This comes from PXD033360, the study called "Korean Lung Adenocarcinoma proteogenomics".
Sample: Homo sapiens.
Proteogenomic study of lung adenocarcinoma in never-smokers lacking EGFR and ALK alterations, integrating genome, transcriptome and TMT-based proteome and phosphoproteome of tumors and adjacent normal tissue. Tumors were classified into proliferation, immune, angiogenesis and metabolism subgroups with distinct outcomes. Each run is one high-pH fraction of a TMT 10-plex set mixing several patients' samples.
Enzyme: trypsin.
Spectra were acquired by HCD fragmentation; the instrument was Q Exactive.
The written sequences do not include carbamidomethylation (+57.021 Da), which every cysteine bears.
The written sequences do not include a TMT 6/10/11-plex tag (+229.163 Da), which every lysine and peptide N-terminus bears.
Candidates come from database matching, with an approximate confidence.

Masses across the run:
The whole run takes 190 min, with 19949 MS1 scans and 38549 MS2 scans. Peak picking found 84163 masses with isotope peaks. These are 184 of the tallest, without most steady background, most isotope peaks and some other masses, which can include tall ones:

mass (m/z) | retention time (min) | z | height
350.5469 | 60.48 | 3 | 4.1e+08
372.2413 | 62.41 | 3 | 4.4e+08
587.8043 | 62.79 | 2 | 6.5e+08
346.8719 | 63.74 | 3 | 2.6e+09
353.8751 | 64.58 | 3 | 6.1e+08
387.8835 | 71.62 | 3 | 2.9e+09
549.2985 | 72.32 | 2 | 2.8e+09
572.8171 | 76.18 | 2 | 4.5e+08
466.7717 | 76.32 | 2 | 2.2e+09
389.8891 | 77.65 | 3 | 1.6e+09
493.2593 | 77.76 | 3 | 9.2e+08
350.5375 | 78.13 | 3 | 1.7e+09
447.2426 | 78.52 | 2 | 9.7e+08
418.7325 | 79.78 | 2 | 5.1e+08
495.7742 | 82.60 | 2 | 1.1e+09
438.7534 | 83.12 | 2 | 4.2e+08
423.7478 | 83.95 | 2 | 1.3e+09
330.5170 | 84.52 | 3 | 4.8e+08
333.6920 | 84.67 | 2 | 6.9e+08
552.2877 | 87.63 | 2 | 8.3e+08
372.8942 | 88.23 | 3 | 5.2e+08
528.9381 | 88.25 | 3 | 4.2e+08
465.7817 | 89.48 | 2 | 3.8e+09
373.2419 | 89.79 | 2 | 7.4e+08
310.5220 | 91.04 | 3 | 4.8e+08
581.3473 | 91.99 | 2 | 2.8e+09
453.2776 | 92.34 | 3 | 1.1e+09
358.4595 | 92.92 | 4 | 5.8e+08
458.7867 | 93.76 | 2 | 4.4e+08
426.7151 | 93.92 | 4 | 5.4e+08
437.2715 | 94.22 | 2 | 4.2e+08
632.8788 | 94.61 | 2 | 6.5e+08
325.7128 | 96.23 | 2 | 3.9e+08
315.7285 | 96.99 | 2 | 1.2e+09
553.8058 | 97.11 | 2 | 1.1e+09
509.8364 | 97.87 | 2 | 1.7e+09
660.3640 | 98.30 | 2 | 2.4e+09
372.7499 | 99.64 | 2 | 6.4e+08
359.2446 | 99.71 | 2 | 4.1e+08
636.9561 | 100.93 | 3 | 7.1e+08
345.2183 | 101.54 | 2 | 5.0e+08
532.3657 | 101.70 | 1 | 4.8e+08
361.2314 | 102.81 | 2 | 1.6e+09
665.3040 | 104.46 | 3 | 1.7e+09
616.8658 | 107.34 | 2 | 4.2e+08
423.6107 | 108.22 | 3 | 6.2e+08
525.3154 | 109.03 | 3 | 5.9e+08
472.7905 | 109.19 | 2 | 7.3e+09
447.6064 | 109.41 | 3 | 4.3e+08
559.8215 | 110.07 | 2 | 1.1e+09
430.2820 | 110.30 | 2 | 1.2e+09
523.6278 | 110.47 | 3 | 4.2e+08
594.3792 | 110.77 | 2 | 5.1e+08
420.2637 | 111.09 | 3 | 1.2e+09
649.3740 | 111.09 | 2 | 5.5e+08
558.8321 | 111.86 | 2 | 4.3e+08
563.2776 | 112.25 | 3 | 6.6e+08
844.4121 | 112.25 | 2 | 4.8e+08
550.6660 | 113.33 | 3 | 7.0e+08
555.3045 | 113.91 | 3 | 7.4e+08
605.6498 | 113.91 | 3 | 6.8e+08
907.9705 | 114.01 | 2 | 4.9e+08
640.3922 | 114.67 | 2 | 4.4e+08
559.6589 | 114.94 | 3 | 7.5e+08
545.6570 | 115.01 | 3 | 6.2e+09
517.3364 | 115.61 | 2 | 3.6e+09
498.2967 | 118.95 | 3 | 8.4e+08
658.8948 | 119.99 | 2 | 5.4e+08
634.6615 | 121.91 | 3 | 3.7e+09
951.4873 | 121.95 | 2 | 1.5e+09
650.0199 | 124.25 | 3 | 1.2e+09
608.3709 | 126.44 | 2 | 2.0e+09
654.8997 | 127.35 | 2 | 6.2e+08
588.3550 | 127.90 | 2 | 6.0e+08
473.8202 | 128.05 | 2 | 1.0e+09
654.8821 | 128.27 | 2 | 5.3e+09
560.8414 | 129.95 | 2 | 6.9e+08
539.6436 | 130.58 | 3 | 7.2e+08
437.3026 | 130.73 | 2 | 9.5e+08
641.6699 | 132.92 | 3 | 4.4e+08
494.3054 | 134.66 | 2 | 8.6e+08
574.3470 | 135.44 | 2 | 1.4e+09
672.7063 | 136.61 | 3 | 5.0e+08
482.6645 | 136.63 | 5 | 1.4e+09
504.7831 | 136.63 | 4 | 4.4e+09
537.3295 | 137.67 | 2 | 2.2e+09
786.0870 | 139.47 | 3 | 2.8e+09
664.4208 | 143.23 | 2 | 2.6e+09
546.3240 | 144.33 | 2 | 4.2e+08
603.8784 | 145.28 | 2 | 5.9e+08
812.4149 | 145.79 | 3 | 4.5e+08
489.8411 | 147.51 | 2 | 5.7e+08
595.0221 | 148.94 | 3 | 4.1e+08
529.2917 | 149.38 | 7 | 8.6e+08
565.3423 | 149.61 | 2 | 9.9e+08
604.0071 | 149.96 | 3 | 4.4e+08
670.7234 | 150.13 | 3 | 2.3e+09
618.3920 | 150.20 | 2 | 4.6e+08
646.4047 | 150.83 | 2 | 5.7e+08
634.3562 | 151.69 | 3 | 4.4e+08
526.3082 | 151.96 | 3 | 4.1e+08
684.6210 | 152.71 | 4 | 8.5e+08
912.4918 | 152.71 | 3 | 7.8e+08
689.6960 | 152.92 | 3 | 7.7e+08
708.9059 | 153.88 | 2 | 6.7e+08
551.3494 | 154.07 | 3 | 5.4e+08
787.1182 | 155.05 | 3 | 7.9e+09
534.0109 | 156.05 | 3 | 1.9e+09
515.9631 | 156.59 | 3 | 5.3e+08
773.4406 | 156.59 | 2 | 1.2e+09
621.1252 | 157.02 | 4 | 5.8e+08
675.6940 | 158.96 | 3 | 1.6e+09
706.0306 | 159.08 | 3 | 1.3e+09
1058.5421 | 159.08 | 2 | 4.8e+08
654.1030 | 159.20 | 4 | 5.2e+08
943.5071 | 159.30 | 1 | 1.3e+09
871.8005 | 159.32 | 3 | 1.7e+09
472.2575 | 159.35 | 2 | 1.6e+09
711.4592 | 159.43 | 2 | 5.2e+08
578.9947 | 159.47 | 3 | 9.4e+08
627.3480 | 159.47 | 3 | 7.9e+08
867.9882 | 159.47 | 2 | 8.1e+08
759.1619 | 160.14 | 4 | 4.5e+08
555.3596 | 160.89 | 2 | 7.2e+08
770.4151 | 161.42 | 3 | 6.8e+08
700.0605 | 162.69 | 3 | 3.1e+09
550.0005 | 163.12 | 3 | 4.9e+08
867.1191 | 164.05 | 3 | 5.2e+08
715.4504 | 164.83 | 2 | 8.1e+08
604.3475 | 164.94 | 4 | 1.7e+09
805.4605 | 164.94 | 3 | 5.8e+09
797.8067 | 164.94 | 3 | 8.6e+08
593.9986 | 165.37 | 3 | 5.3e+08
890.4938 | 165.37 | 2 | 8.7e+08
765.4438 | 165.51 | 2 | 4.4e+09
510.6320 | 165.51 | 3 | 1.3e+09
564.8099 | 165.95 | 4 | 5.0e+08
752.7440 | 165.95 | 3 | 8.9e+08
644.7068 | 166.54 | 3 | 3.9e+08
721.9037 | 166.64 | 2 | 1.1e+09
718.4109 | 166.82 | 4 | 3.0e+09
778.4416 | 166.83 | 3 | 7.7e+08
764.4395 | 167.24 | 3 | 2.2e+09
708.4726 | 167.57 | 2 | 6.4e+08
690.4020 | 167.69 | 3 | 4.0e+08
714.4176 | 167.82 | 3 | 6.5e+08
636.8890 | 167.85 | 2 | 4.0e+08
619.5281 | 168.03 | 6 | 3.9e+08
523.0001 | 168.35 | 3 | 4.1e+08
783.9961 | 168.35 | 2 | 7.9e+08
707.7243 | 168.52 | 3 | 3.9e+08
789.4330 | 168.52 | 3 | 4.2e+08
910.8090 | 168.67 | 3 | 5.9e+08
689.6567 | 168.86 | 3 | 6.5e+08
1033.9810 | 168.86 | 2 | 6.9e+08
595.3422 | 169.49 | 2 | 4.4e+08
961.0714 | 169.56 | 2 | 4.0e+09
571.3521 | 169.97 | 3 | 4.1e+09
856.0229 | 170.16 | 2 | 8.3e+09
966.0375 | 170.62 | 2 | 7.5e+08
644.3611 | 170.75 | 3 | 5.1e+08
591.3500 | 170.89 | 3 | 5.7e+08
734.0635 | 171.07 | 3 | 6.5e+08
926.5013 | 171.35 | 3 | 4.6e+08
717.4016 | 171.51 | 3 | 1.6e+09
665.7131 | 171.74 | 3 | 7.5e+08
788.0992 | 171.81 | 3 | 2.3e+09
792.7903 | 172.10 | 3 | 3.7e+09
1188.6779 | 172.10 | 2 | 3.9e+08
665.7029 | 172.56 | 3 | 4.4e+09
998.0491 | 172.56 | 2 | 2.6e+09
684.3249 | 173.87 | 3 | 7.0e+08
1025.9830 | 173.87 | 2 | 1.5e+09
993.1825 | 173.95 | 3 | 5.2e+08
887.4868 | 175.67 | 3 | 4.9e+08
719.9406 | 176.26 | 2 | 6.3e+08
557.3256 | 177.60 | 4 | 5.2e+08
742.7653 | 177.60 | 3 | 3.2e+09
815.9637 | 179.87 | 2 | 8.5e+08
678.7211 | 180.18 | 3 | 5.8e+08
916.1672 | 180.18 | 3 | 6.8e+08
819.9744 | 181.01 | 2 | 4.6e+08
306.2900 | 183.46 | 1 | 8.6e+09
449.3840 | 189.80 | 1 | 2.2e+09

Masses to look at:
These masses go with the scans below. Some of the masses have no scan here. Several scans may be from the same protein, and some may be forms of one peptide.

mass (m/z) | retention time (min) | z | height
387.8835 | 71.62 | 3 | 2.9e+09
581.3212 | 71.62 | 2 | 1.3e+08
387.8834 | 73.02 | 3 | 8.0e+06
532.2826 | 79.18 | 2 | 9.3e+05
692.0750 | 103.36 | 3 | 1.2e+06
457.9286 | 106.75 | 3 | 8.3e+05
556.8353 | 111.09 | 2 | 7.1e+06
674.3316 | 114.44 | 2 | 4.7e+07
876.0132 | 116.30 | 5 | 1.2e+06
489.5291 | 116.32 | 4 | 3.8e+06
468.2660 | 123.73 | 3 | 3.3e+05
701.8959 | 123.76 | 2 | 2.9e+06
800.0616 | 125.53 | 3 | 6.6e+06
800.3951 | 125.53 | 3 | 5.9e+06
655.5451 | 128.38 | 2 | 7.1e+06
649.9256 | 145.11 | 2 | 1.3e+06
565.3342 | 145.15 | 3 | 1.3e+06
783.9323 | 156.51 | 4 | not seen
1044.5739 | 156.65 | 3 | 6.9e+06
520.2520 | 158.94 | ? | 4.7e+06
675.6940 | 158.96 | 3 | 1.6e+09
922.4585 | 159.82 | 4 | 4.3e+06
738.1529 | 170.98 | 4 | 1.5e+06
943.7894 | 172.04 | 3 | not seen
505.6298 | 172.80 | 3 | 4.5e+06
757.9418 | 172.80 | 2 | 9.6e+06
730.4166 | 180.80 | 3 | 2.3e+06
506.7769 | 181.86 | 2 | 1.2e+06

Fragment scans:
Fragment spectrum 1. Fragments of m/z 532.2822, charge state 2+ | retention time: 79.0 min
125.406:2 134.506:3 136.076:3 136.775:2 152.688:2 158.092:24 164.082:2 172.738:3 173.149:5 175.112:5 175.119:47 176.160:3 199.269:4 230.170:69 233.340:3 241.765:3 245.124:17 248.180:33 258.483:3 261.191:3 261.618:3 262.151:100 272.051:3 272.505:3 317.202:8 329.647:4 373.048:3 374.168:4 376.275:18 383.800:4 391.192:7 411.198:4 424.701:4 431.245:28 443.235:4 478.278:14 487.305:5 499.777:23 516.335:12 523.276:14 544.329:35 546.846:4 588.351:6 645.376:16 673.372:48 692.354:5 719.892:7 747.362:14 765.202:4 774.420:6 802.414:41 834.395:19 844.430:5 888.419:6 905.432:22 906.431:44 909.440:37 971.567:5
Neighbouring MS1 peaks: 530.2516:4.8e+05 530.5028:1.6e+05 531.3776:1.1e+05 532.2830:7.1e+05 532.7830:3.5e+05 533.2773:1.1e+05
Sequence: SGGLEESR (prob. 0.98)
Annotated peaks: 158.092: y1-NH3 | 175.119: y1 | 230.170: whole tag | 245.124: y2-NH3 | 262.151: y2 | 317.202: b1 | 374.168: y3-NH3 | 391.192: y3 | 431.245: b3 | 516.335: a4 | 523.276: precursor-H2O²⁺ | 544.329: b4 | 645.376: a5 | 673.372: b5 | 747.362: y7 | 774.420: a6 | 802.414: b6

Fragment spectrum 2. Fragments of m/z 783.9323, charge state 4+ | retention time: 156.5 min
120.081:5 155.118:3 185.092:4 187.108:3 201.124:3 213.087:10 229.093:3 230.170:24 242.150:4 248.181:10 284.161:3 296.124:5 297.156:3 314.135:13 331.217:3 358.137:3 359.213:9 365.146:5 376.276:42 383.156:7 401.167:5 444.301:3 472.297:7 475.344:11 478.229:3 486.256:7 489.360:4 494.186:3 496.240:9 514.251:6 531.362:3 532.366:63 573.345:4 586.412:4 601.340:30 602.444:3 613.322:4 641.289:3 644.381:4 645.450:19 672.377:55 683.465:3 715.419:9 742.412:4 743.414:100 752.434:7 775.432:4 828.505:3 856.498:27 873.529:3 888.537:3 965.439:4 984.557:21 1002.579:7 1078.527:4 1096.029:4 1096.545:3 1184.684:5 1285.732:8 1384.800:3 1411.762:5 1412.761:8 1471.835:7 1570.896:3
Sequence: ELEAAIQPDTSLVSVM[Oxidation]TVNNEIGVK at M+1 (prob. 0.80); or ELEAAIQP[Oxidation]DTSLVSVMTVNNEIGVK at M+1 (prob. 0.15)
The doubt is over which residue is modified.
Annotated peaks for the leading candidate: 185.092: int. PD-CO | 187.108: int. VS | 201.124: int. SL | 213.087: int. PD | 229.093: int. NN | 230.170: whole tag | 242.150: int. IQ | 296.124: int. PDT-H2O | 314.135: int. PDT | 331.217: a1 | 358.137: int. NNE | 359.213: b1 | 376.276: y1 | 401.167: int. PDTS | 444.301: a2 | 472.297: b2 | 475.344: y2 | 514.251: int. PDTSL | 532.366: y3 | 573.345: a3 | 601.340: b3 | 613.322: int. PDTSLV | 644.381: a4 | 645.450: y4 | 672.377: b4 | 715.419: a5 | 743.414: b5 | 828.505: a6 | 856.498: b6 | 888.537: y6 | 984.557: b7 | 1002.579: y7 | 1184.684: y9-H2O | 1285.732: y10-CH4SO | 1384.800: y11-CH4SO | 1471.835: y12-CH4SO | 1570.896: y13-CH4SO

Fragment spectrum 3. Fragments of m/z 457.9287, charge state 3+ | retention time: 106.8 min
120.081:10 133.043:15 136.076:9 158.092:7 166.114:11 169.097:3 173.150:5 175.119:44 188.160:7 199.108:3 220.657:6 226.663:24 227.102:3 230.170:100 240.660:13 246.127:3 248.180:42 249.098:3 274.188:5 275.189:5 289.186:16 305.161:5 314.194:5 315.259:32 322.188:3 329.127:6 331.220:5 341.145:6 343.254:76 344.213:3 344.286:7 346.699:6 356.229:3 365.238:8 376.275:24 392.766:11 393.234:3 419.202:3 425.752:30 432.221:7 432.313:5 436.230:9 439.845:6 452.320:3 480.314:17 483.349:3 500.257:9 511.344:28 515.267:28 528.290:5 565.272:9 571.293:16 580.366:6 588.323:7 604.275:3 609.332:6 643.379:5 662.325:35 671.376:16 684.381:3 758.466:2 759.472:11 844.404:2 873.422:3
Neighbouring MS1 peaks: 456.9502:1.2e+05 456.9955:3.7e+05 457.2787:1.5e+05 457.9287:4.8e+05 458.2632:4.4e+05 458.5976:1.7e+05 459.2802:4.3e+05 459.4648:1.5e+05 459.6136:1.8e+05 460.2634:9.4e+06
Sequence: IPACIAGERR (prob. 0.99)
Annotated peaks: 133.043: imm C(cam) | 158.092: y1-NH3 | 166.114: y2²⁺ | 175.119: y1 | 230.170: whole tag | 314.194: y2-NH3 | 315.259: a1 | 329.127: int. PAC | 331.220: y2 | 343.254: b1 | 483.349: a3 | 500.257: y4-NH3 | 511.344: b3 | 515.267: y9²⁺ | 571.293: y5-NH3 | 588.323: y5 | 643.379: a4 | 671.376: b4 | 684.381: y6-NH3 | 844.404: y7-NH3

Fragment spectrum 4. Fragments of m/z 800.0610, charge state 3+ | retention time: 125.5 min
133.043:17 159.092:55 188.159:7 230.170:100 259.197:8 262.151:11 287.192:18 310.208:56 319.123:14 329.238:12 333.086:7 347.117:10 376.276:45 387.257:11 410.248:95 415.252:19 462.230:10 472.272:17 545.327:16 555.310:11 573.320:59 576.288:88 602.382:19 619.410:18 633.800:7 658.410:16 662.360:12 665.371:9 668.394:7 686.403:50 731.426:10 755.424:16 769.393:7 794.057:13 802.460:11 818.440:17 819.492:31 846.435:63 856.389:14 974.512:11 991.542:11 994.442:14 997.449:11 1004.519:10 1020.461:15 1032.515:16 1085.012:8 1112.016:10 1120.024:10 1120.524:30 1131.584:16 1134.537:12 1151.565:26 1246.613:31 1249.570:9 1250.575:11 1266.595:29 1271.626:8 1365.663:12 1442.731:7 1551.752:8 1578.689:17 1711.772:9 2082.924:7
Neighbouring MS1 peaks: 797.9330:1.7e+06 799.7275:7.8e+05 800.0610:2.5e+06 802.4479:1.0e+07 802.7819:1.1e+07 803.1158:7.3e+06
Sequence: GQGTICWVDCGDAESRK at M+1 (prob. 0.99)
Annotated peaks: 133.043: imm C(cam) | 159.092: imm W | 230.170: whole tag | 259.197: a1 | 287.192: b1 | 310.208: y3²⁺ | 319.123: int. CW-CO | 333.086: int. DCG | 347.117: int. CW | 376.276: y1 | 387.257: a2 | 410.248: y5²⁺ | 415.252: b2 | 472.272: b3 | 545.327: a4 | 555.310: b4-H2O | 573.320: b4 | 576.288: y8²⁺ | 602.382: y3-NH3 | 619.410: y3 | 633.800: y9²⁺ | 658.410: a5 | 668.394: b5-H2O | 686.403: b5 | 731.426: y4-NH3 | 794.057: precursor-NH3³⁺ | 802.460: y5-NH3 | 818.440: a6 | 819.492: y5 | 846.435: b6 | 856.389: y12²⁺ | 974.512: y7-NH3 | 991.542: y7 | 1004.519: a7 | 1032.515: b7 | 1131.584: b8 | 1134.537: y8-NH3 | 1151.565: y8 | 1246.613: b9 | 1249.570: y9-NH3 | 1250.575: y9-NH3+i | 1266.595: y9 | 1365.663: y10 | 1551.752: y11 | 1578.689: b12 | 1711.772: y12

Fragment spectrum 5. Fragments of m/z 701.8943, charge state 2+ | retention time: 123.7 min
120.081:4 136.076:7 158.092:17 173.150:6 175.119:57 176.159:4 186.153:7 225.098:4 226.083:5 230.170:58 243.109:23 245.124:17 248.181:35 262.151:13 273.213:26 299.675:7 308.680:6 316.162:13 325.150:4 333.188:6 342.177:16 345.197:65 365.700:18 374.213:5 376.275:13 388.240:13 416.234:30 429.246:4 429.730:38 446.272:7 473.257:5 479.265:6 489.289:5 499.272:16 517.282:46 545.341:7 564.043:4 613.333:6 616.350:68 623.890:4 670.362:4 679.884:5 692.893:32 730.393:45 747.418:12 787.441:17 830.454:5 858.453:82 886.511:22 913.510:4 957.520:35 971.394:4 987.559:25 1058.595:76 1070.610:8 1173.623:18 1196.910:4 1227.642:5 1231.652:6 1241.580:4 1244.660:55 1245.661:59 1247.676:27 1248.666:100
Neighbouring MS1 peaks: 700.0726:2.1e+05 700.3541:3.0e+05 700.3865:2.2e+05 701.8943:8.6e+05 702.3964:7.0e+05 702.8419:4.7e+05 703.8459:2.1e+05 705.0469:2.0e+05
Sequence: DATVNQVLASR (prob. 0.99)
Annotated peaks: 158.092: y1-NH3 | 175.119: y1 | 230.170: whole tag | 243.109: int. NQ | 245.124: y2-NH3 | 262.151: y2 | 316.162: y3-NH3 | 333.188: y3 | 342.177: int. VNQ | 345.197: b1 | 388.240: a2 | 416.234: b2 | 429.246: y4-NH3 | 446.272: y4 | 489.289: a3 | 499.272: b3-H2O | 517.282: b3 | 545.341: y5 | 616.350: b4 | 692.893: precursor-H2O²⁺ | 730.393: b5 | 787.441: y7 | 830.454: a6 | 858.453: b6 | 886.511: y8 | 957.520: b7 | 987.559: y9 | 1058.595: y10 | 1070.610: b8

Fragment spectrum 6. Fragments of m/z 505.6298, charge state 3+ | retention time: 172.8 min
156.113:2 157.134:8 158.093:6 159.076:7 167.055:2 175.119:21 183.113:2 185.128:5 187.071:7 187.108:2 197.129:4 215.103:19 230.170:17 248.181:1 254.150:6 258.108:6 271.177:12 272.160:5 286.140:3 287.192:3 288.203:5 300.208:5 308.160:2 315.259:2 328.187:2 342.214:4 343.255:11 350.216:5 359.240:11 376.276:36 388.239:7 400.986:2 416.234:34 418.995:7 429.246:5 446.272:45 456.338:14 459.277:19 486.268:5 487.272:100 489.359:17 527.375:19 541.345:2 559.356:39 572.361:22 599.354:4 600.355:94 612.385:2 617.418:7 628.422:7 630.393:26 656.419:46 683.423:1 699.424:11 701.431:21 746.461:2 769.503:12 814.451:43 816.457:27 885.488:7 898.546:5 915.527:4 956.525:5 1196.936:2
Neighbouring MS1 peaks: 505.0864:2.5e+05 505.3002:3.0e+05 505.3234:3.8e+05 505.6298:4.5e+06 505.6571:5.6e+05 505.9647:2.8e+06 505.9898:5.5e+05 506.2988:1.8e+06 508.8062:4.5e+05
Sequence: GEAIVDAALSALR (prob. 0.99)
Annotated peaks: 157.134: int. AI-CO | 158.093: y1-NH3 | 159.076: int. SA | 175.119: y1 | 185.128: int. AI | 187.071: int. DA | 187.108: int. VD-CO | 215.103: int. VD | 230.170: whole tag | 254.150: int. ALS-H2O | 258.108: int. DAA | 271.177: y2-NH3 | 272.160: int. ALS | 286.140: int. VDA | 287.192: b1 | 288.203: y2 | 328.187: int. IVD | 342.214: y3-NH3 | 359.240: y3 | 388.239: a2 | 416.234: b2 | 429.246: y4-NH3 | 446.272: y4 | 459.277: a3 | 487.272: b3 | 541.345: y5-H2O | 559.356: y5 | 572.361: a4 | 600.355: b4 | 612.385: y6-H2O | 630.393: y6 | 683.423: y7-H2O | 699.424: b5 | 701.431: y7 | 814.451: b6 | 816.457: y8 | 885.488: b7 | 915.527: y9 | 956.525: b8

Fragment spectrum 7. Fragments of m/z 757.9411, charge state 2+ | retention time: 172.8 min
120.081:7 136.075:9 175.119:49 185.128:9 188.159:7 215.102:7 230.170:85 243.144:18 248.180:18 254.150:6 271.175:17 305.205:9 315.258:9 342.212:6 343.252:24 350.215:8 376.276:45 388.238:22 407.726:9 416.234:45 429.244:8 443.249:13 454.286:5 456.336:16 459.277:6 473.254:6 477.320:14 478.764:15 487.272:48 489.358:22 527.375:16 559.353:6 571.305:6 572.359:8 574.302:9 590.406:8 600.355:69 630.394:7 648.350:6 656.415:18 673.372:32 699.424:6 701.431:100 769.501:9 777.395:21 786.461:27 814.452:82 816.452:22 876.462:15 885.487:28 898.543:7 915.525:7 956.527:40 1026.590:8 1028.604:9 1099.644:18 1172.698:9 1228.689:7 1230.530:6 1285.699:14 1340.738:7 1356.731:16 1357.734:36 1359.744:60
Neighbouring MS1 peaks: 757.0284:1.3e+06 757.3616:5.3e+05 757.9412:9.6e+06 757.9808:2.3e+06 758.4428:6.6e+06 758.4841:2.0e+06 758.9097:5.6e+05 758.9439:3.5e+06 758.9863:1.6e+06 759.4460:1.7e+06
Same neutral mass as scan 6, in a different charge state and at about the same time. Recurring here: that scan's b7, b8, y1, y5, y6, y7, y8 and y9.
Sequence: GEAIVDAALSALR (prob. 0.99)
Annotated peaks: 175.119: y1 | 185.128: int. AI | 215.102: int. VD | 230.170: whole tag | 271.175: y2-NH3 | 342.212: y3-NH3 | 388.238: a2 | 416.234: b2 | 429.244: y4-NH3 | 459.277: a3 | 487.272: b3 | 559.353: y5 | 572.359: a4 | 600.355: b4 | 630.394: y6 | 699.424: b5 | 701.431: y7 | 814.452: b6 | 816.452: y8 | 885.487: b7 | 915.525: y9 | 956.527: b8 | 1028.604: y10 | 1099.644: y11 | 1228.689: y12

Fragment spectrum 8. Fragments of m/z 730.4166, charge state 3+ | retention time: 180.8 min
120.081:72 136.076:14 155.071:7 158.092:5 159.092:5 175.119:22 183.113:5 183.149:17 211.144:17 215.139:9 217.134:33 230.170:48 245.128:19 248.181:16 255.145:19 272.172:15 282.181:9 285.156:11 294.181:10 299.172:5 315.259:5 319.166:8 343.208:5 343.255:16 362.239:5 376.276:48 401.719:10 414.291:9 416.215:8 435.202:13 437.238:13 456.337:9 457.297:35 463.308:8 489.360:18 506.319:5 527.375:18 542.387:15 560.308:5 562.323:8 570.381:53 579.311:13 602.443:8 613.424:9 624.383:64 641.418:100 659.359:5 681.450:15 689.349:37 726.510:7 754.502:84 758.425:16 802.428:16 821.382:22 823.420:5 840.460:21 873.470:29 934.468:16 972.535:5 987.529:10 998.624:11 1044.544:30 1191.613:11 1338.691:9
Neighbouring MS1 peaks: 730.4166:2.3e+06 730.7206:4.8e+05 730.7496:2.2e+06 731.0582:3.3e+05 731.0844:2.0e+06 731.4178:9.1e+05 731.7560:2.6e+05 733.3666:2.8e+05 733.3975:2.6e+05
Sequence: LNLALPFFGFSEPLAAPR (prob. 0.99)
Annotated peaks: 120.081: imm F | 158.092: y1-NH3 | 175.119: y1 | 183.149: int. LP-CO | 211.144: int. LP | 217.134: int. PF-CO | 230.170: whole tag | 245.128: int. PF | 255.145: y2-NH3 | 272.172: y2 | 282.181: int. ALP | 299.172: int. NLA | 315.259: a1 | 343.208: y3 | 343.255: b1 | 457.297: b2 | 542.387: a3 | 570.381: b3 | 613.424: a4 | 624.383: y6 | 641.418: b4 | 726.510: a5 | 754.502: b5 | 840.460: y8 | 987.529: y9 | 998.624: b7 | 1044.544: y10 | 1191.613: y11 | 1338.691: y12

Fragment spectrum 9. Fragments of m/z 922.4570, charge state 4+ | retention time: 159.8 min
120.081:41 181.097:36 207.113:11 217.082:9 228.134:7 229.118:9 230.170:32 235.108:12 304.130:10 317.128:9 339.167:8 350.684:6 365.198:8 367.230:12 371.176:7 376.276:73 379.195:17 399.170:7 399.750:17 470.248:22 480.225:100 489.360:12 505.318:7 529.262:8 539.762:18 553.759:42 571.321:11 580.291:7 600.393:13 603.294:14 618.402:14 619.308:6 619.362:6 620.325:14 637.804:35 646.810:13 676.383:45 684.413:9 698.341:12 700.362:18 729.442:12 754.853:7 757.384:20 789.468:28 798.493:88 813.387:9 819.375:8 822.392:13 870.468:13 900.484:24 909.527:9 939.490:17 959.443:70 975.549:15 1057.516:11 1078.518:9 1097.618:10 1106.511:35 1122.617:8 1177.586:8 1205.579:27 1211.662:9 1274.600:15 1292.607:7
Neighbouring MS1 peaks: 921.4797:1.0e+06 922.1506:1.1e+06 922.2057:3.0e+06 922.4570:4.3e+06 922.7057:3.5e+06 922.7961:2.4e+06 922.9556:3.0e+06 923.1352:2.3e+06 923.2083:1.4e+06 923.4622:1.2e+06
Sequence: HGFESGDFVSFSEVQGM[Oxidation]VELNGNQPMEIK (prob. 0.50); or HGFESGDFVSFSEVQGMVELNGNQPM[Oxidation]EIK (prob. 0.40)
The doubt is over which residue is modified.
Annotated peaks for the leading candidate: 120.081: imm F | 207.113: int. SF-CO | 217.082: int. ES | 228.134: int. VQ | 229.118: int. EV | 230.170: whole tag | 235.108: int. SF | 350.684: b4²⁺ | 367.230: b1 | 376.276: y1 | 480.225: b7²⁺ | 489.360: y2 | 553.759: b8²⁺ | 571.321: b3 | 600.393: y3-H2O | 603.294: b9²⁺ | 618.402: y3 | 637.804: b10-H2O²⁺ | 646.810: b10²⁺ | 700.362: b4 | 754.853: b12-H2O²⁺ | 819.375: b13-H2O²⁺ | 959.443: b7 | 1078.518: a8 | 1106.511: b8 | 1177.586: a9 | 1205.579: b9 | 1274.600: b10-H2O | 1292.607: b10

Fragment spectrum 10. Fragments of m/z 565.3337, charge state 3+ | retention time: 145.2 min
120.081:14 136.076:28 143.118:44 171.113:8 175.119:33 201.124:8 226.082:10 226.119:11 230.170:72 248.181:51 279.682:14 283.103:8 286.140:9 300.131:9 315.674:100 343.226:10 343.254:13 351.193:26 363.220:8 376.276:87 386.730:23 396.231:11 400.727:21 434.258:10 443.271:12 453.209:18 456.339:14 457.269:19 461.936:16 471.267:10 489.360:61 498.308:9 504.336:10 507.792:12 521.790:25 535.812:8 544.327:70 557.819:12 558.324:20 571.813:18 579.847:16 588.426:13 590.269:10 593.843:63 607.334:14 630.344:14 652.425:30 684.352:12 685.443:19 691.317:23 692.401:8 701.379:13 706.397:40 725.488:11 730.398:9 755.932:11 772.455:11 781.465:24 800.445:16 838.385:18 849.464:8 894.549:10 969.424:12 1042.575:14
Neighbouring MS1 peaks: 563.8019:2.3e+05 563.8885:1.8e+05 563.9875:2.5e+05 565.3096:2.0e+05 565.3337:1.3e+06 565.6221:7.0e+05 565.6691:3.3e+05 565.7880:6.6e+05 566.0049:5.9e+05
Sequence: REDAVLEYLK (prob. 0.99)
Annotated peaks: 136.076: imm Y | 230.170: whole tag | 286.140: int. DAV | 315.674: b3²⁺ | 351.193: b4²⁺ | 376.276: y1 | 400.727: b5²⁺ | 457.269: b6²⁺ | 489.360: y2 | 521.790: b7²⁺ | 630.344: b3 | 652.425: y3 | 684.352: b4-NH3 | 701.379: b4 | 772.455: a5 | 781.465: y4 | 800.445: b5 | 894.549: y5 | 1042.575: b7

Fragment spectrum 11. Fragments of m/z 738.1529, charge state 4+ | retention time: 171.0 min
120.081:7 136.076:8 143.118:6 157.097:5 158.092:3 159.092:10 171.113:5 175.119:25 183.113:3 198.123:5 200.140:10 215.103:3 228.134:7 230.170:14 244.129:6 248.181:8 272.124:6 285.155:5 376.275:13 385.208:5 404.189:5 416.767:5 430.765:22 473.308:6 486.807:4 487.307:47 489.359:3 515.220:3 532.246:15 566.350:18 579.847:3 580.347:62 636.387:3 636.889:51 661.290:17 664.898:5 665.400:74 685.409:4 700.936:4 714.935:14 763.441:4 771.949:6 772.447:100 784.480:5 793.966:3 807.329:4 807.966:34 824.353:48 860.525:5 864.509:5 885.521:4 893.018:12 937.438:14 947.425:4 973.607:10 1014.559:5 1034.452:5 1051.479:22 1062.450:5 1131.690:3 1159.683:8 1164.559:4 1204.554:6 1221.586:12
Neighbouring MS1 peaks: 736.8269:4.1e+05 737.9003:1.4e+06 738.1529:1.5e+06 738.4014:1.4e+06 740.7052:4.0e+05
Sequence: KGSELWLGVDALGLNIYEQNDR at M+1 (prob. 0.99)
Annotated peaks: 136.076: imm Y | 143.118: int. LG-CO | 157.097: int. GV | 158.092: y1-NH3 | 159.092: imm W | 171.113: int. LG | 175.119: y1 | 200.140: int. LN-CO | 215.103: int. VD | 228.134: int. LN | 230.170: whole tag | 272.124: int. GVD | 285.155: int. GLN | 385.208: int. LGVD | 404.189: y3 | 430.765: b4²⁺ | 487.307: b5²⁺ | 515.220: y4-NH3 | 532.246: y4 | 580.347: b6²⁺ | 636.889: b7²⁺ | 661.290: y5 | 665.400: b8²⁺ | 714.935: b9²⁺ | 763.441: b10-H2O²⁺ | 772.447: b10²⁺ | 807.329: y6-NH3 | 807.966: b11²⁺ | 824.353: y6 | 860.525: b4 | 864.509: b12²⁺ | 893.018: b13²⁺ | 937.438: y7 | 973.607: b5 | 1034.452: y8-NH3 | 1051.479: y8 | 1131.690: a6 | 1159.683: b6 | 1164.559: y9 | 1204.554: y10-NH3 | 1221.586: y10

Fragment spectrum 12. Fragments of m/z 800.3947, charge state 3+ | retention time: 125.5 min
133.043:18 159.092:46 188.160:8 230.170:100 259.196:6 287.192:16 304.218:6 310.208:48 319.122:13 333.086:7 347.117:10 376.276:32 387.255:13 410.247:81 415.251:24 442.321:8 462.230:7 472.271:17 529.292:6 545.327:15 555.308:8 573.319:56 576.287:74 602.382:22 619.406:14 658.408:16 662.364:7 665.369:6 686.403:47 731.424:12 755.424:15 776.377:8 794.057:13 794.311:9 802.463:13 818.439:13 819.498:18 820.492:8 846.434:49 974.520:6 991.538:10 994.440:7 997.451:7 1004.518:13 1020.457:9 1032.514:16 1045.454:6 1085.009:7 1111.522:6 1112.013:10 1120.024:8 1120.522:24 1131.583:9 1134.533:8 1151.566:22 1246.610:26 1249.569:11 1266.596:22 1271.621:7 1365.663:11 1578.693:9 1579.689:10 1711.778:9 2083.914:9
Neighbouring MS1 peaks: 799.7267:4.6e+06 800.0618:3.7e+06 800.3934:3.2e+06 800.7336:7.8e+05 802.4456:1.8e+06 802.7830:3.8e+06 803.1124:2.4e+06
Sequence: GQGTICWVDCGDAESRK at M+2 (prob. 0.99)
Annotated peaks: 133.043: imm C(cam) | 159.092: imm W | 230.170: whole tag | 259.196: a1 | 287.192: b1 | 310.208: y3²⁺ | 319.122: int. CW-CO | 333.086: int. DCG | 347.117: int. CW | 376.276: y1 | 387.255: a2 | 410.247: y5²⁺ | 415.251: b2 | 472.271: b3 | 545.327: a4 | 555.308: b4-H2O | 573.319: b4 | 576.287: y8²⁺ | 602.382: y3-NH3 | 619.406: y3 | 658.408: a5 | 686.403: b5 | 731.424: y4-NH3 | 776.377: y11²⁺ | 794.057: precursor-NH3³⁺ | 802.463: y5-NH3 | 818.439: a6 | 846.434: b6 | 991.538: y7 | 1004.518: a7 | 1032.514: b7 | 1131.583: b8 | 1134.533: y8-NH3 | 1151.566: y8 | 1246.610: b9 | 1249.569: y9-NH3 | 1266.596: y9 | 1365.663: y10 | 1578.693: b12 | 1579.689: b12+i | 1711.778: y12

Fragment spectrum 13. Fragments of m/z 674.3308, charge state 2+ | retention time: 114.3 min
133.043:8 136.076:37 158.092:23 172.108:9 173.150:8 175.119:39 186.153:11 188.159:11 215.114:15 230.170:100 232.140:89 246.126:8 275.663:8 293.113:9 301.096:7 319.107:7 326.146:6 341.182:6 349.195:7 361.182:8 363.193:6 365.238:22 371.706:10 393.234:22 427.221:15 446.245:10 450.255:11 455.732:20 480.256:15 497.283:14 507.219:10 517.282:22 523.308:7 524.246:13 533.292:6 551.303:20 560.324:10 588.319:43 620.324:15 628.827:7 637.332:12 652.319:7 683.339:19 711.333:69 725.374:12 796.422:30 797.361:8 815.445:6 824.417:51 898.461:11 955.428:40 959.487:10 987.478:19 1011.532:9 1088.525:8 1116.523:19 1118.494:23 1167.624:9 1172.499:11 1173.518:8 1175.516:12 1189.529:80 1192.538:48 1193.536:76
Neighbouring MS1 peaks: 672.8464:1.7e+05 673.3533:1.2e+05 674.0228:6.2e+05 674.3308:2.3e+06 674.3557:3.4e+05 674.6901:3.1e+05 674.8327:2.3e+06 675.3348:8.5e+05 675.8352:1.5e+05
Sequence: YGTCIYQ[Deamidated]GR (prob. 0.99)
Annotated peaks: 133.043: imm C(cam) | 136.076: imm Y | 158.092: y1-NH3 | 175.119: y1 | 215.114: y2-NH3 | 230.170: whole tag | 232.140: y2 | 293.113: int. YQ[Deamidated] | 301.096: int. GTC-H2O | 319.107: int. GTC | 361.182: y3 | 365.238: a1 | 393.234: b1 | 450.255: b2 | 507.219: y4-NH3 | 523.308: a3 | 524.246: y4 | 533.292: b3-H2O | 551.303: b3 | 637.332: y5 | 683.339: a4 | 711.333: b4 | 796.422: a5 | 797.361: y6 | 824.417: b5 | 955.428: y8 | 959.487: a6 | 987.478: b6 | 1088.525: a7 | 1116.523: b7

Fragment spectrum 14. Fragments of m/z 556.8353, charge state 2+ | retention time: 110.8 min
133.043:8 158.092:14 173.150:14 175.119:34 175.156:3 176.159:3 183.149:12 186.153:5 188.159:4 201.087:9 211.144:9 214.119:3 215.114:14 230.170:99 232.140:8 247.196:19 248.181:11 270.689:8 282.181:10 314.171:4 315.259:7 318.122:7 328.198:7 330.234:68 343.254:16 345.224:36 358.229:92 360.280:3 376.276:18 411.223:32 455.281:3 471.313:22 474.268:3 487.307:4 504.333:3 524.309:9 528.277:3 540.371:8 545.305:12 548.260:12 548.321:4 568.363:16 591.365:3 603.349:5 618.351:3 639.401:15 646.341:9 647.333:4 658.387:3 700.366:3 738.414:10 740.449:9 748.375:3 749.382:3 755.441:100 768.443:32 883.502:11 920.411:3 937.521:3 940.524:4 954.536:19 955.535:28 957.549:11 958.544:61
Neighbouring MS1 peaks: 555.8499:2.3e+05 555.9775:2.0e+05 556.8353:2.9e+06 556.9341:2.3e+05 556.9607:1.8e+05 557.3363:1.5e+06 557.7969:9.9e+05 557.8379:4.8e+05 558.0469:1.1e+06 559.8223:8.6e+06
Sequence: QPIAEIGR (prob. 0.99)
Annotated peaks: 158.092: y1-NH3 | 175.119: y1 | 183.149: int. PI-CO | 201.087: int. AE | 211.144: int. PI | 215.114: y2-NH3 | 230.170: whole tag | 232.140: y2 | 282.181: int. PIA | 314.171: int. IAE | 328.198: y3-NH3 | 330.234: a1 | 345.224: y3 | 358.229: b1 | 411.223: int. PIAE | 455.281: b2 | 474.268: y4 | 524.309: int. PIAEI | 528.277: y5-NH3 | 540.371: a3 | 545.305: y5 | 548.321: precursor-NH3²⁺ | 568.363: b3 | 639.401: b4 | 658.387: y6 | 738.414: y7-NH3 | 740.449: a5 | 755.441: y7 | 768.443: b5

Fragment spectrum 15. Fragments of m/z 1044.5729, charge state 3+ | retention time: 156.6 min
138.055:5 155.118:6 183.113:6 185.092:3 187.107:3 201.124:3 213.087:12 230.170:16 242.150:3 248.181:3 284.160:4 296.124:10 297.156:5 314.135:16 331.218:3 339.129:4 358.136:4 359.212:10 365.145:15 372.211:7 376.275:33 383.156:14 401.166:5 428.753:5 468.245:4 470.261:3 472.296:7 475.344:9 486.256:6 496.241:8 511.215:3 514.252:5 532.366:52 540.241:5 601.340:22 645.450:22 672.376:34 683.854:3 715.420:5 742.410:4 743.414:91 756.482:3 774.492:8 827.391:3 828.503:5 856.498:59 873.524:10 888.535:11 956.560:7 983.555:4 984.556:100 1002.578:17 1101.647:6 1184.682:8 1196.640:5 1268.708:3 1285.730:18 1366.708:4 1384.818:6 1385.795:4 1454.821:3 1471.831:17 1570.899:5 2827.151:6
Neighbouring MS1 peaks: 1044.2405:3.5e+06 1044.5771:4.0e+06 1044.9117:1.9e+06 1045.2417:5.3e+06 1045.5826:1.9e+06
Sequence: ELEAAIQPDTSLVSVM[Oxidation]TVNNEIGVK (prob. 0.99)
Annotated peaks: 183.113: int. SL-H2O | 185.092: int. PD-CO | 187.107: int. VS | 201.124: int. SL | 213.087: int. PD | 230.170: whole tag | 242.150: int. IQ | 296.124: int. PDT-H2O | 314.135: int. PDT | 331.218: a1 | 358.136: int. NNE | 359.212: b1 | 376.275: y1 | 401.166: int. PDTS | 472.296: b2 | 475.344: y2 | 514.252: int. PDTSL | 532.366: y3 | 601.340: b3 | 645.450: y4 | 672.376: b4 | 715.420: a5 | 743.414: b5 | 756.482: y5-H2O | 774.492: y5 | 828.503: a6 | 856.498: b6 | 888.535: y6 | 956.560: a7 | 984.556: b7 | 1002.578: y7 | 1101.647: y8 | 1184.682: y9-H2O | 1196.640: b9 | 1285.730: y10-CH4SO | 1366.708: b11-H2O | 1471.831: y12-CH4SO | 1570.899: y13-CH4SO

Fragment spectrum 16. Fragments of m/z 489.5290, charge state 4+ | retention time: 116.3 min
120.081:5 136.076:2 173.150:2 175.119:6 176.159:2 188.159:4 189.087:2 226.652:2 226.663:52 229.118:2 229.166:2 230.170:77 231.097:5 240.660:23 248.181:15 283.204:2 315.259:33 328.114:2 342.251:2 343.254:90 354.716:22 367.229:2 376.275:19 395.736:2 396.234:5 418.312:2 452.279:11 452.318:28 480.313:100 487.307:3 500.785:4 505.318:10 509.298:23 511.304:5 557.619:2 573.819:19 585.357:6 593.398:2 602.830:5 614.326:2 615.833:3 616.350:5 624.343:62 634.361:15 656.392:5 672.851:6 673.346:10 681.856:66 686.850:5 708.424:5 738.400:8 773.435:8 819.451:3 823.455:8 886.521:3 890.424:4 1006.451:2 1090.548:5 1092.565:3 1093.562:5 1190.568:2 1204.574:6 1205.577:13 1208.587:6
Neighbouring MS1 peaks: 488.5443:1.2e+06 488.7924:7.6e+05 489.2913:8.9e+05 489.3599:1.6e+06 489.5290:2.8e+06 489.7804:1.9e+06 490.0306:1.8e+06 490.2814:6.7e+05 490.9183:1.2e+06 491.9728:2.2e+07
Sequence: LHIDTENLREEK (prob. 0.99)
Annotated peaks: 229.118: int. ID | 230.170: whole tag | 231.097: int. TE | 240.660: b2²⁺ | 315.259: a1 | 343.254: b1 | 354.716: b4²⁺ | 376.275: y1 | 395.736: y4²⁺ | 396.234: b5-H2O²⁺ | 452.279: y5²⁺ | 452.318: a2 | 480.313: b2 | 487.307: y2-H2O | 500.785: y6-NH3²⁺ | 505.318: y2 | 509.298: y6²⁺ | 573.819: y7²⁺ | 593.398: b3 | 615.833: y8-NH3²⁺ | 616.350: y3-H2O | 624.343: y8²⁺ | 634.361: y3 | 672.851: y9-H2O²⁺ | 673.346: y9-NH3²⁺ | 681.856: y9²⁺ | 708.424: b4 | 738.400: y10²⁺ | 773.435: y4-NH3 | 886.521: y5-NH3

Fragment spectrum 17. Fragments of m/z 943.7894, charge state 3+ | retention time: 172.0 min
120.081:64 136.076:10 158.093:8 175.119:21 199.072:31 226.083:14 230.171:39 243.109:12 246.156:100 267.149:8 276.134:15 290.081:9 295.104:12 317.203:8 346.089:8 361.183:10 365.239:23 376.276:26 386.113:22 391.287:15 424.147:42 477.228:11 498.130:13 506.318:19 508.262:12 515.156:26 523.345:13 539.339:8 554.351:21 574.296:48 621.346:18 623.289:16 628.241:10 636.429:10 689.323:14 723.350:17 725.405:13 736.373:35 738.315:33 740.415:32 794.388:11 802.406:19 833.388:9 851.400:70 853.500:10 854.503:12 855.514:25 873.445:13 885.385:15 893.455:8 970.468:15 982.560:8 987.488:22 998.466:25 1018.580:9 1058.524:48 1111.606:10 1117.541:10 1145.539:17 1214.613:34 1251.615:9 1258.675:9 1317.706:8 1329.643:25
Sequence: IYDDDFFQNLDGVANALDNVDAR (prob. 0.99)
Annotated peaks: 120.081: imm F | 136.076: imm Y | 158.093: y1-NH3 | 175.119: y1 | 230.171: whole tag | 243.109: int. QN | 246.156: y2 | 276.134: int. FQ | 346.089: int. DDD | 361.183: y3 | 506.318: b2 | 574.296: y5 | 621.346: b3 | 689.323: y6 | 736.373: b4 | 802.406: y7 | 833.388: b5-H2O | 851.400: b5 | 873.445: y8 | 970.468: y9-NH3 | 987.488: y9 | 998.466: b6 | 1058.524: y10 | 1117.541: a7 | 1145.539: b7 | 1214.613: y12 | 1329.643: y13
Further peaks fit a co-eluting peptide: SYQDAVLEDIFK (2+), giving 376.276: y1 | 523.345: y2 | 636.429: y3 | 723.350: b4 | 794.388: b5 | 893.455: b6

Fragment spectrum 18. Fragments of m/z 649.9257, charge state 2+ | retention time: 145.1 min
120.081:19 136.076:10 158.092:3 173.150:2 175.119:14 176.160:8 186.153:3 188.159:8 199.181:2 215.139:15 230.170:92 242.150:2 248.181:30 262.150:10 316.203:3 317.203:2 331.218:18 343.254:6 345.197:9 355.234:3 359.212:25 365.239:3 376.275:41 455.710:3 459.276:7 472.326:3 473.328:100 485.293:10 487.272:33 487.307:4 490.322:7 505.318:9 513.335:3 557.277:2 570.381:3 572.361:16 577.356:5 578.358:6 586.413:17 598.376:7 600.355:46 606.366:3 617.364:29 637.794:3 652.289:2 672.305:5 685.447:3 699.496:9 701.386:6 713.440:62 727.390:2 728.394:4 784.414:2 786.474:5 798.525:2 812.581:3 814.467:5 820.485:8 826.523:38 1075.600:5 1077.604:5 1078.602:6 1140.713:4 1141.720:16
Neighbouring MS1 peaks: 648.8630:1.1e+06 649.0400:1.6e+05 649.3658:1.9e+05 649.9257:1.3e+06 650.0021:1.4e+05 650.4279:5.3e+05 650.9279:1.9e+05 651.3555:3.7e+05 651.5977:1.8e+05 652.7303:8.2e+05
Sequence: EQLLLPK (prob. 0.99)
Annotated peaks: 230.170: whole tag | 242.150: int. QL | 331.218: a1 | 355.234: int. QLL | 359.212: b1 | 376.275: y1 | 459.276: a2 | 473.328: y2 | 487.272: b2 | 572.361: a3 | 586.413: y3 | 600.355: b3 | 685.447: a4 | 699.496: y4 | 713.440: b4 | 798.525: a5 | 812.581: y5 | 826.523: b5

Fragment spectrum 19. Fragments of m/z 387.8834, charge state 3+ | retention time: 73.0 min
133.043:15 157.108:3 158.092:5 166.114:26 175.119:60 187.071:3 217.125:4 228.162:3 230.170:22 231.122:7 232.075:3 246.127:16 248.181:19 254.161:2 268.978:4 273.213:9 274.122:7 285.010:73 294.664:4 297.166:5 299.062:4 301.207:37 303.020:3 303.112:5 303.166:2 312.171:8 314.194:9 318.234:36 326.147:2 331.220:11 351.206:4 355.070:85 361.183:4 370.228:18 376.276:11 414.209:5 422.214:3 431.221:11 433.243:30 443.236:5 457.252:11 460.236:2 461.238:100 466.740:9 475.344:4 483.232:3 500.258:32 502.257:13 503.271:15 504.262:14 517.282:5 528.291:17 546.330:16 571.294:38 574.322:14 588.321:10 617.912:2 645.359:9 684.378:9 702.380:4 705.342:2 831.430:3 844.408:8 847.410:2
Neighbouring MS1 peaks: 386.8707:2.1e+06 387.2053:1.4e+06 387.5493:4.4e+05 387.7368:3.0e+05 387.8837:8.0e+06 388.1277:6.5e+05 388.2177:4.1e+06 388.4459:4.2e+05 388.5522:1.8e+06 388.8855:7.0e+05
Relative to scan 3, this peptide measures about 210.14 Da lighter. Shared peaks include scan 3's y1, y2, y2²⁺ and y5. Moved by the same mass: scan 3's b3 to 301.207 (b1 here), b4 to 461.238 (b2 here).
Sequence: ACIAGERR (prob. 0.99)
Annotated peaks: 133.043: imm C(cam) | 157.108: y1-H2O | 158.092: y1-NH3 | 166.114: y2²⁺ | 175.119: y1 | 187.071: int. GE | 230.170: whole tag | 246.127: int. CI-CO | 273.213: a1 | 274.122: int. CI | 294.664: y5²⁺ | 301.207: b1 | 314.194: y2-NH3 | 331.220: y2 | 351.206: y6²⁺ | 414.209: int. AGER | 422.214: y7-H2O²⁺ | 431.221: y7²⁺ | 433.243: a2 | 461.238: b2 | 500.258: y4-NH3 | 517.282: y4 | 546.330: a3 | 571.294: y5-NH3 | 574.322: b3 | 588.321: y5 | 645.359: b4 | 702.380: b5 | 831.430: b6 | 844.408: y7-NH3

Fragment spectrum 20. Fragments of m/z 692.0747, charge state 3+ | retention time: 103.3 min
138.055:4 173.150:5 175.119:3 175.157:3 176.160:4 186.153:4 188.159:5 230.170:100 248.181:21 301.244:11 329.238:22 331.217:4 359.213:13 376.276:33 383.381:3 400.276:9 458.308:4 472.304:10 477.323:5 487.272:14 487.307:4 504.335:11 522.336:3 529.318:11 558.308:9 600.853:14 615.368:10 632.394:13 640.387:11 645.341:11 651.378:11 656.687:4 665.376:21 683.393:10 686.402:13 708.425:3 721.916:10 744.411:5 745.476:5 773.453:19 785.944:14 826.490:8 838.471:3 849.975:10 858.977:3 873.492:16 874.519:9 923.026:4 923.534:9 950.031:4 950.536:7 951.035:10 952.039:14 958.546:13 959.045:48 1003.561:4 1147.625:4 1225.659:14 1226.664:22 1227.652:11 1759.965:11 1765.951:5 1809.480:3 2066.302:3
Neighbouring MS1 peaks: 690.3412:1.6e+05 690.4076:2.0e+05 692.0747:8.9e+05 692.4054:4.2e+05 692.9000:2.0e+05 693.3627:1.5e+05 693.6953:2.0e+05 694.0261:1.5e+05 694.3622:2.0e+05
Sequence: VAEGKQEEIQQK (prob. 0.99)
Annotated peaks: 230.170: whole tag | 301.244: a1 | 329.238: b1 | 376.276: y1 | 400.276: b2 | 472.304: b5²⁺ | 487.307: y2-NH3 | 504.335: y2 | 529.318: b3 | 600.853: b7²⁺ | 615.368: y3-NH3 | 632.394: y3 | 665.376: b8²⁺ | 686.402: precursor-NH3³⁺ | 721.916: b9²⁺ | 744.411: int. KQEE | 745.476: y4 | 773.453: y9²⁺ | 785.944: b10²⁺ | 849.975: b11²⁺ | 873.492: y11²⁺ | 874.519: y5 | 1003.561: y6

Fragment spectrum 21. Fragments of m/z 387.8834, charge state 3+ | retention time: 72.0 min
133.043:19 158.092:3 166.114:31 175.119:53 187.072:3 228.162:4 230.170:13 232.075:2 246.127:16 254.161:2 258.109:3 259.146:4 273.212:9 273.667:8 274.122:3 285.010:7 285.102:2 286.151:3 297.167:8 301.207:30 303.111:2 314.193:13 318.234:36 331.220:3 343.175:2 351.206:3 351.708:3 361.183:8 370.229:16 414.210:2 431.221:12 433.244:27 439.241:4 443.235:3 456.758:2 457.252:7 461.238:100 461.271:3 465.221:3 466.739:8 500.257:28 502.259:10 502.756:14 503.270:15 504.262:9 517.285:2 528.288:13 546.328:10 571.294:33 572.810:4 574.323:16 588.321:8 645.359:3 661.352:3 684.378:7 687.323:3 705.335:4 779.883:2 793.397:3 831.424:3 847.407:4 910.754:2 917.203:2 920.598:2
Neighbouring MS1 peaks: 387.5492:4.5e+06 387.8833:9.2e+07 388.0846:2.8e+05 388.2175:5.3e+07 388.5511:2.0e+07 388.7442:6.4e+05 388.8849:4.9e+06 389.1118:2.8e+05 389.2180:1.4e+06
Same precursor as scan 19. The peaks in common include that scan's b6, y1, y2, y2²⁺, y4, y5, y6²⁺ and y7²⁺.
Sequence: ACIAGERR (prob. 0.99)
Annotated peaks: 133.043: imm C(cam) | 158.092: y1-NH3 | 166.114: y2²⁺ | 175.119: y1 | 187.072: int. GE | 230.170: whole tag | 246.127: int. CI-CO | 258.109: int. AGE | 259.146: y4²⁺ | 273.212: a1 | 274.122: int. CI | 286.151: y5-NH3²⁺ | 301.207: b1 | 314.193: y2-NH3 | 331.220: y2 | 351.206: y6²⁺ | 414.210: int. AGER | 431.221: y7²⁺ | 433.244: a2 | 461.238: b2 | 500.257: y4-NH3 | 517.285: y4 | 546.328: a3 | 571.294: y5-NH3 | 574.323: b3 | 588.321: y5 | 645.359: b4 | 831.424: b6

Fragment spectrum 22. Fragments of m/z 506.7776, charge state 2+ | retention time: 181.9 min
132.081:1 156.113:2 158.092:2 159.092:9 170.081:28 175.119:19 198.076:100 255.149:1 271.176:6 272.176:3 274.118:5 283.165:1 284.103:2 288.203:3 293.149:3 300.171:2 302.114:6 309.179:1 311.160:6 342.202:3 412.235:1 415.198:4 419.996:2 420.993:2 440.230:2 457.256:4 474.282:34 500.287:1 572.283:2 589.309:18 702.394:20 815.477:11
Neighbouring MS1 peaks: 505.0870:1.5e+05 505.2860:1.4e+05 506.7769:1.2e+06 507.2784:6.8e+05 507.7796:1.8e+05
Sequence: unknown

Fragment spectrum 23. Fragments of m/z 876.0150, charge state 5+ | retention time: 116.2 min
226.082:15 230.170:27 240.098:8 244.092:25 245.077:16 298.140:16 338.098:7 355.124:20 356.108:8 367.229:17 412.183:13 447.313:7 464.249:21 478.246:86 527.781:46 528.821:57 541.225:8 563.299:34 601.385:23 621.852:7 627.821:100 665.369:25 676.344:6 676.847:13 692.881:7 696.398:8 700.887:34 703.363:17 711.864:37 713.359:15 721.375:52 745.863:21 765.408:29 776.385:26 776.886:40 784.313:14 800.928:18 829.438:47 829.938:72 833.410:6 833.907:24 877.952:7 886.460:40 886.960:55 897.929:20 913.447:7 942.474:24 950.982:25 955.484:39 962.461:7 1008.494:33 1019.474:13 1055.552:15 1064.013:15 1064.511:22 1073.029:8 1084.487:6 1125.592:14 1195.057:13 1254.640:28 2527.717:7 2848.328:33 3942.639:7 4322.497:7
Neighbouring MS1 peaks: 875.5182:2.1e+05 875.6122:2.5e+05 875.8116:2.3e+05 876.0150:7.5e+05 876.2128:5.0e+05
Sequence: TAMSTPHVAEPAENEQDEQDENGAEASADLRADAM[Oxidation]AK at M+2 (prob. 0.70); or TAMSTPHVAEPAENEQDEQDEN[Deamidated]GAEASADLRADAM[Oxidation]AK at M+1 (prob. 0.15)
A deamidated peptide is hard to tell from a heavier isotope of the unmodified one.
Annotated peaks for the leading candidate: 230.170: whole tag | 298.140: int. AEP | 412.183: int. PAEN | 447.313: y2 | 478.246: b7²⁺ | 527.781: b8²⁺ | 541.225: int. PAENE | 563.299: b9²⁺ | 601.385: y4-CH4SO | 627.821: b10²⁺ | 676.344: b11²⁺ | 676.847: b11²⁺+i | 703.363: b5-H2O | 711.864: b12²⁺ | 721.375: b5 | 776.385: b13²⁺ | 776.886: b13²⁺+i | 833.410: b14²⁺ | 833.907: b14²⁺+i | 897.929: b15²⁺ | 955.484: b7 | 1019.474: b17²⁺ | 1125.592: b9 | 1254.640: b10

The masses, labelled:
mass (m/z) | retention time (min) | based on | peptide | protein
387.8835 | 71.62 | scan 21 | ACIAGERR | DEFA3 (or a close relative)
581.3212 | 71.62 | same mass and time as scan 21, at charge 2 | ACIAGERR | DEFA3 (or a close relative)
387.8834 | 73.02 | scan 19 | ACIAGERR | DEFA3 (or a close relative)
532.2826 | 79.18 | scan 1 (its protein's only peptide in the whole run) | SGGLEESR | ZSWIM8 (rests on one peptide)
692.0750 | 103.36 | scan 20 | VAEGKQEEIQQK | SLMAP
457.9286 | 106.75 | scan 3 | IPACIAGERR | DEFA3 (or a close relative)
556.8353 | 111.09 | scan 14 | QPIAEIGR | NFS1
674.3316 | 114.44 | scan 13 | YGTCIYQ[Deamidated]GR | DEFA3 (or a close relative)
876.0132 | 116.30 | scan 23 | TAMSTPHVAEPAENEQDEQDENGAEASADLRADAM[Oxidation]AK at M+2 (uncertain) | MSN
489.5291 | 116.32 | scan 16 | LHIDTENLREEK | SLMAP
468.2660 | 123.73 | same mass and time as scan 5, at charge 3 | DATVNQVLASR | PDIA6
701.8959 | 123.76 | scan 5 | DATVNQVLASR | PDIA6
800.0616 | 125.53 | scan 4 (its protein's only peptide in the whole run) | GQGTICWVDCGDAESRK at M+1 | PDIA5 (rests on one peptide)
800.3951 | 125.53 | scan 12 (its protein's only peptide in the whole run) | GQGTICWVDCGDAESRK at M+2 | PDIA5 (rests on one peptide)
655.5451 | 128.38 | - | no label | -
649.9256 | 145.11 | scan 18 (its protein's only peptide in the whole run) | EQLLLPK | USH1C (rests on one peptide)
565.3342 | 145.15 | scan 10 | REDAVLEYLK | MSN
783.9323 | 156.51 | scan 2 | ELEAAIQPDTSLVSVM[Oxidation]TVNNEIGVK at M+1 (site uncertain) | NFS1
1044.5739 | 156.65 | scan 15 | ELEAAIQPDTSLVSVM[Oxidation]TVNNEIGVK | NFS1
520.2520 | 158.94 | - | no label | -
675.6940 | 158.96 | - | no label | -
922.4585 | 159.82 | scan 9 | HGFESGDFVSFSEVQGM[Oxidation]VELNGNQPMEIK (site uncertain) | UBA1
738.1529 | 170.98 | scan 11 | KGSELWLGVDALGLNIYEQNDR at M+1 | MSN
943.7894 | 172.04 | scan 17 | IYDDDFFQNLDGVANALDNVDAR | UBA1
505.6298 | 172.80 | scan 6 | GEAIVDAALSALR | PDIA6
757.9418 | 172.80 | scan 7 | GEAIVDAALSALR | PDIA6
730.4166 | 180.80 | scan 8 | LNLALPFFGFSEPLAAPR | UBA1
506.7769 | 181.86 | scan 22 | no label | -

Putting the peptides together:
- Scans 2, 14 and 15: 2 peptides of Cysteine desulfurase (NFS1, Q9Y697). These scans cover residues 188-220 of its 457 residues.
- Scans 3, 13, 19 and 21: 3 peptides of Neutrophil defensin 3 (DEFA3, P59666). These scans cover residues 70-88 of its 94 residues. Each could also come from a close relative.
- Scans 5, 6 and 7: 2 peptides of Protein disulfide-isomerase A6 (PDIA6, Q15084). These scans cover residues 120-132 and 221-231 of its 440 residues.
- Scans 8, 9 and 17: 3 peptides of Ubiquitin-like modifier-activating enzyme 1 (UBA1, P22314). These scans cover residues 240-268, 559-581 and 927-944 of its 1058 residues.
- Scans 10, 11 and 23: 3 peptides of Moesin (MSN, P26038). These scans cover residues 184-193, 212-233 and 465-501 of its 577 residues.
- Scans 16 and 20: 2 peptides of Sarcolemmal membrane-associated protein (SLMAP, Q14BN4). These scans cover residues 323-334 and 555-566 of its 828 residues.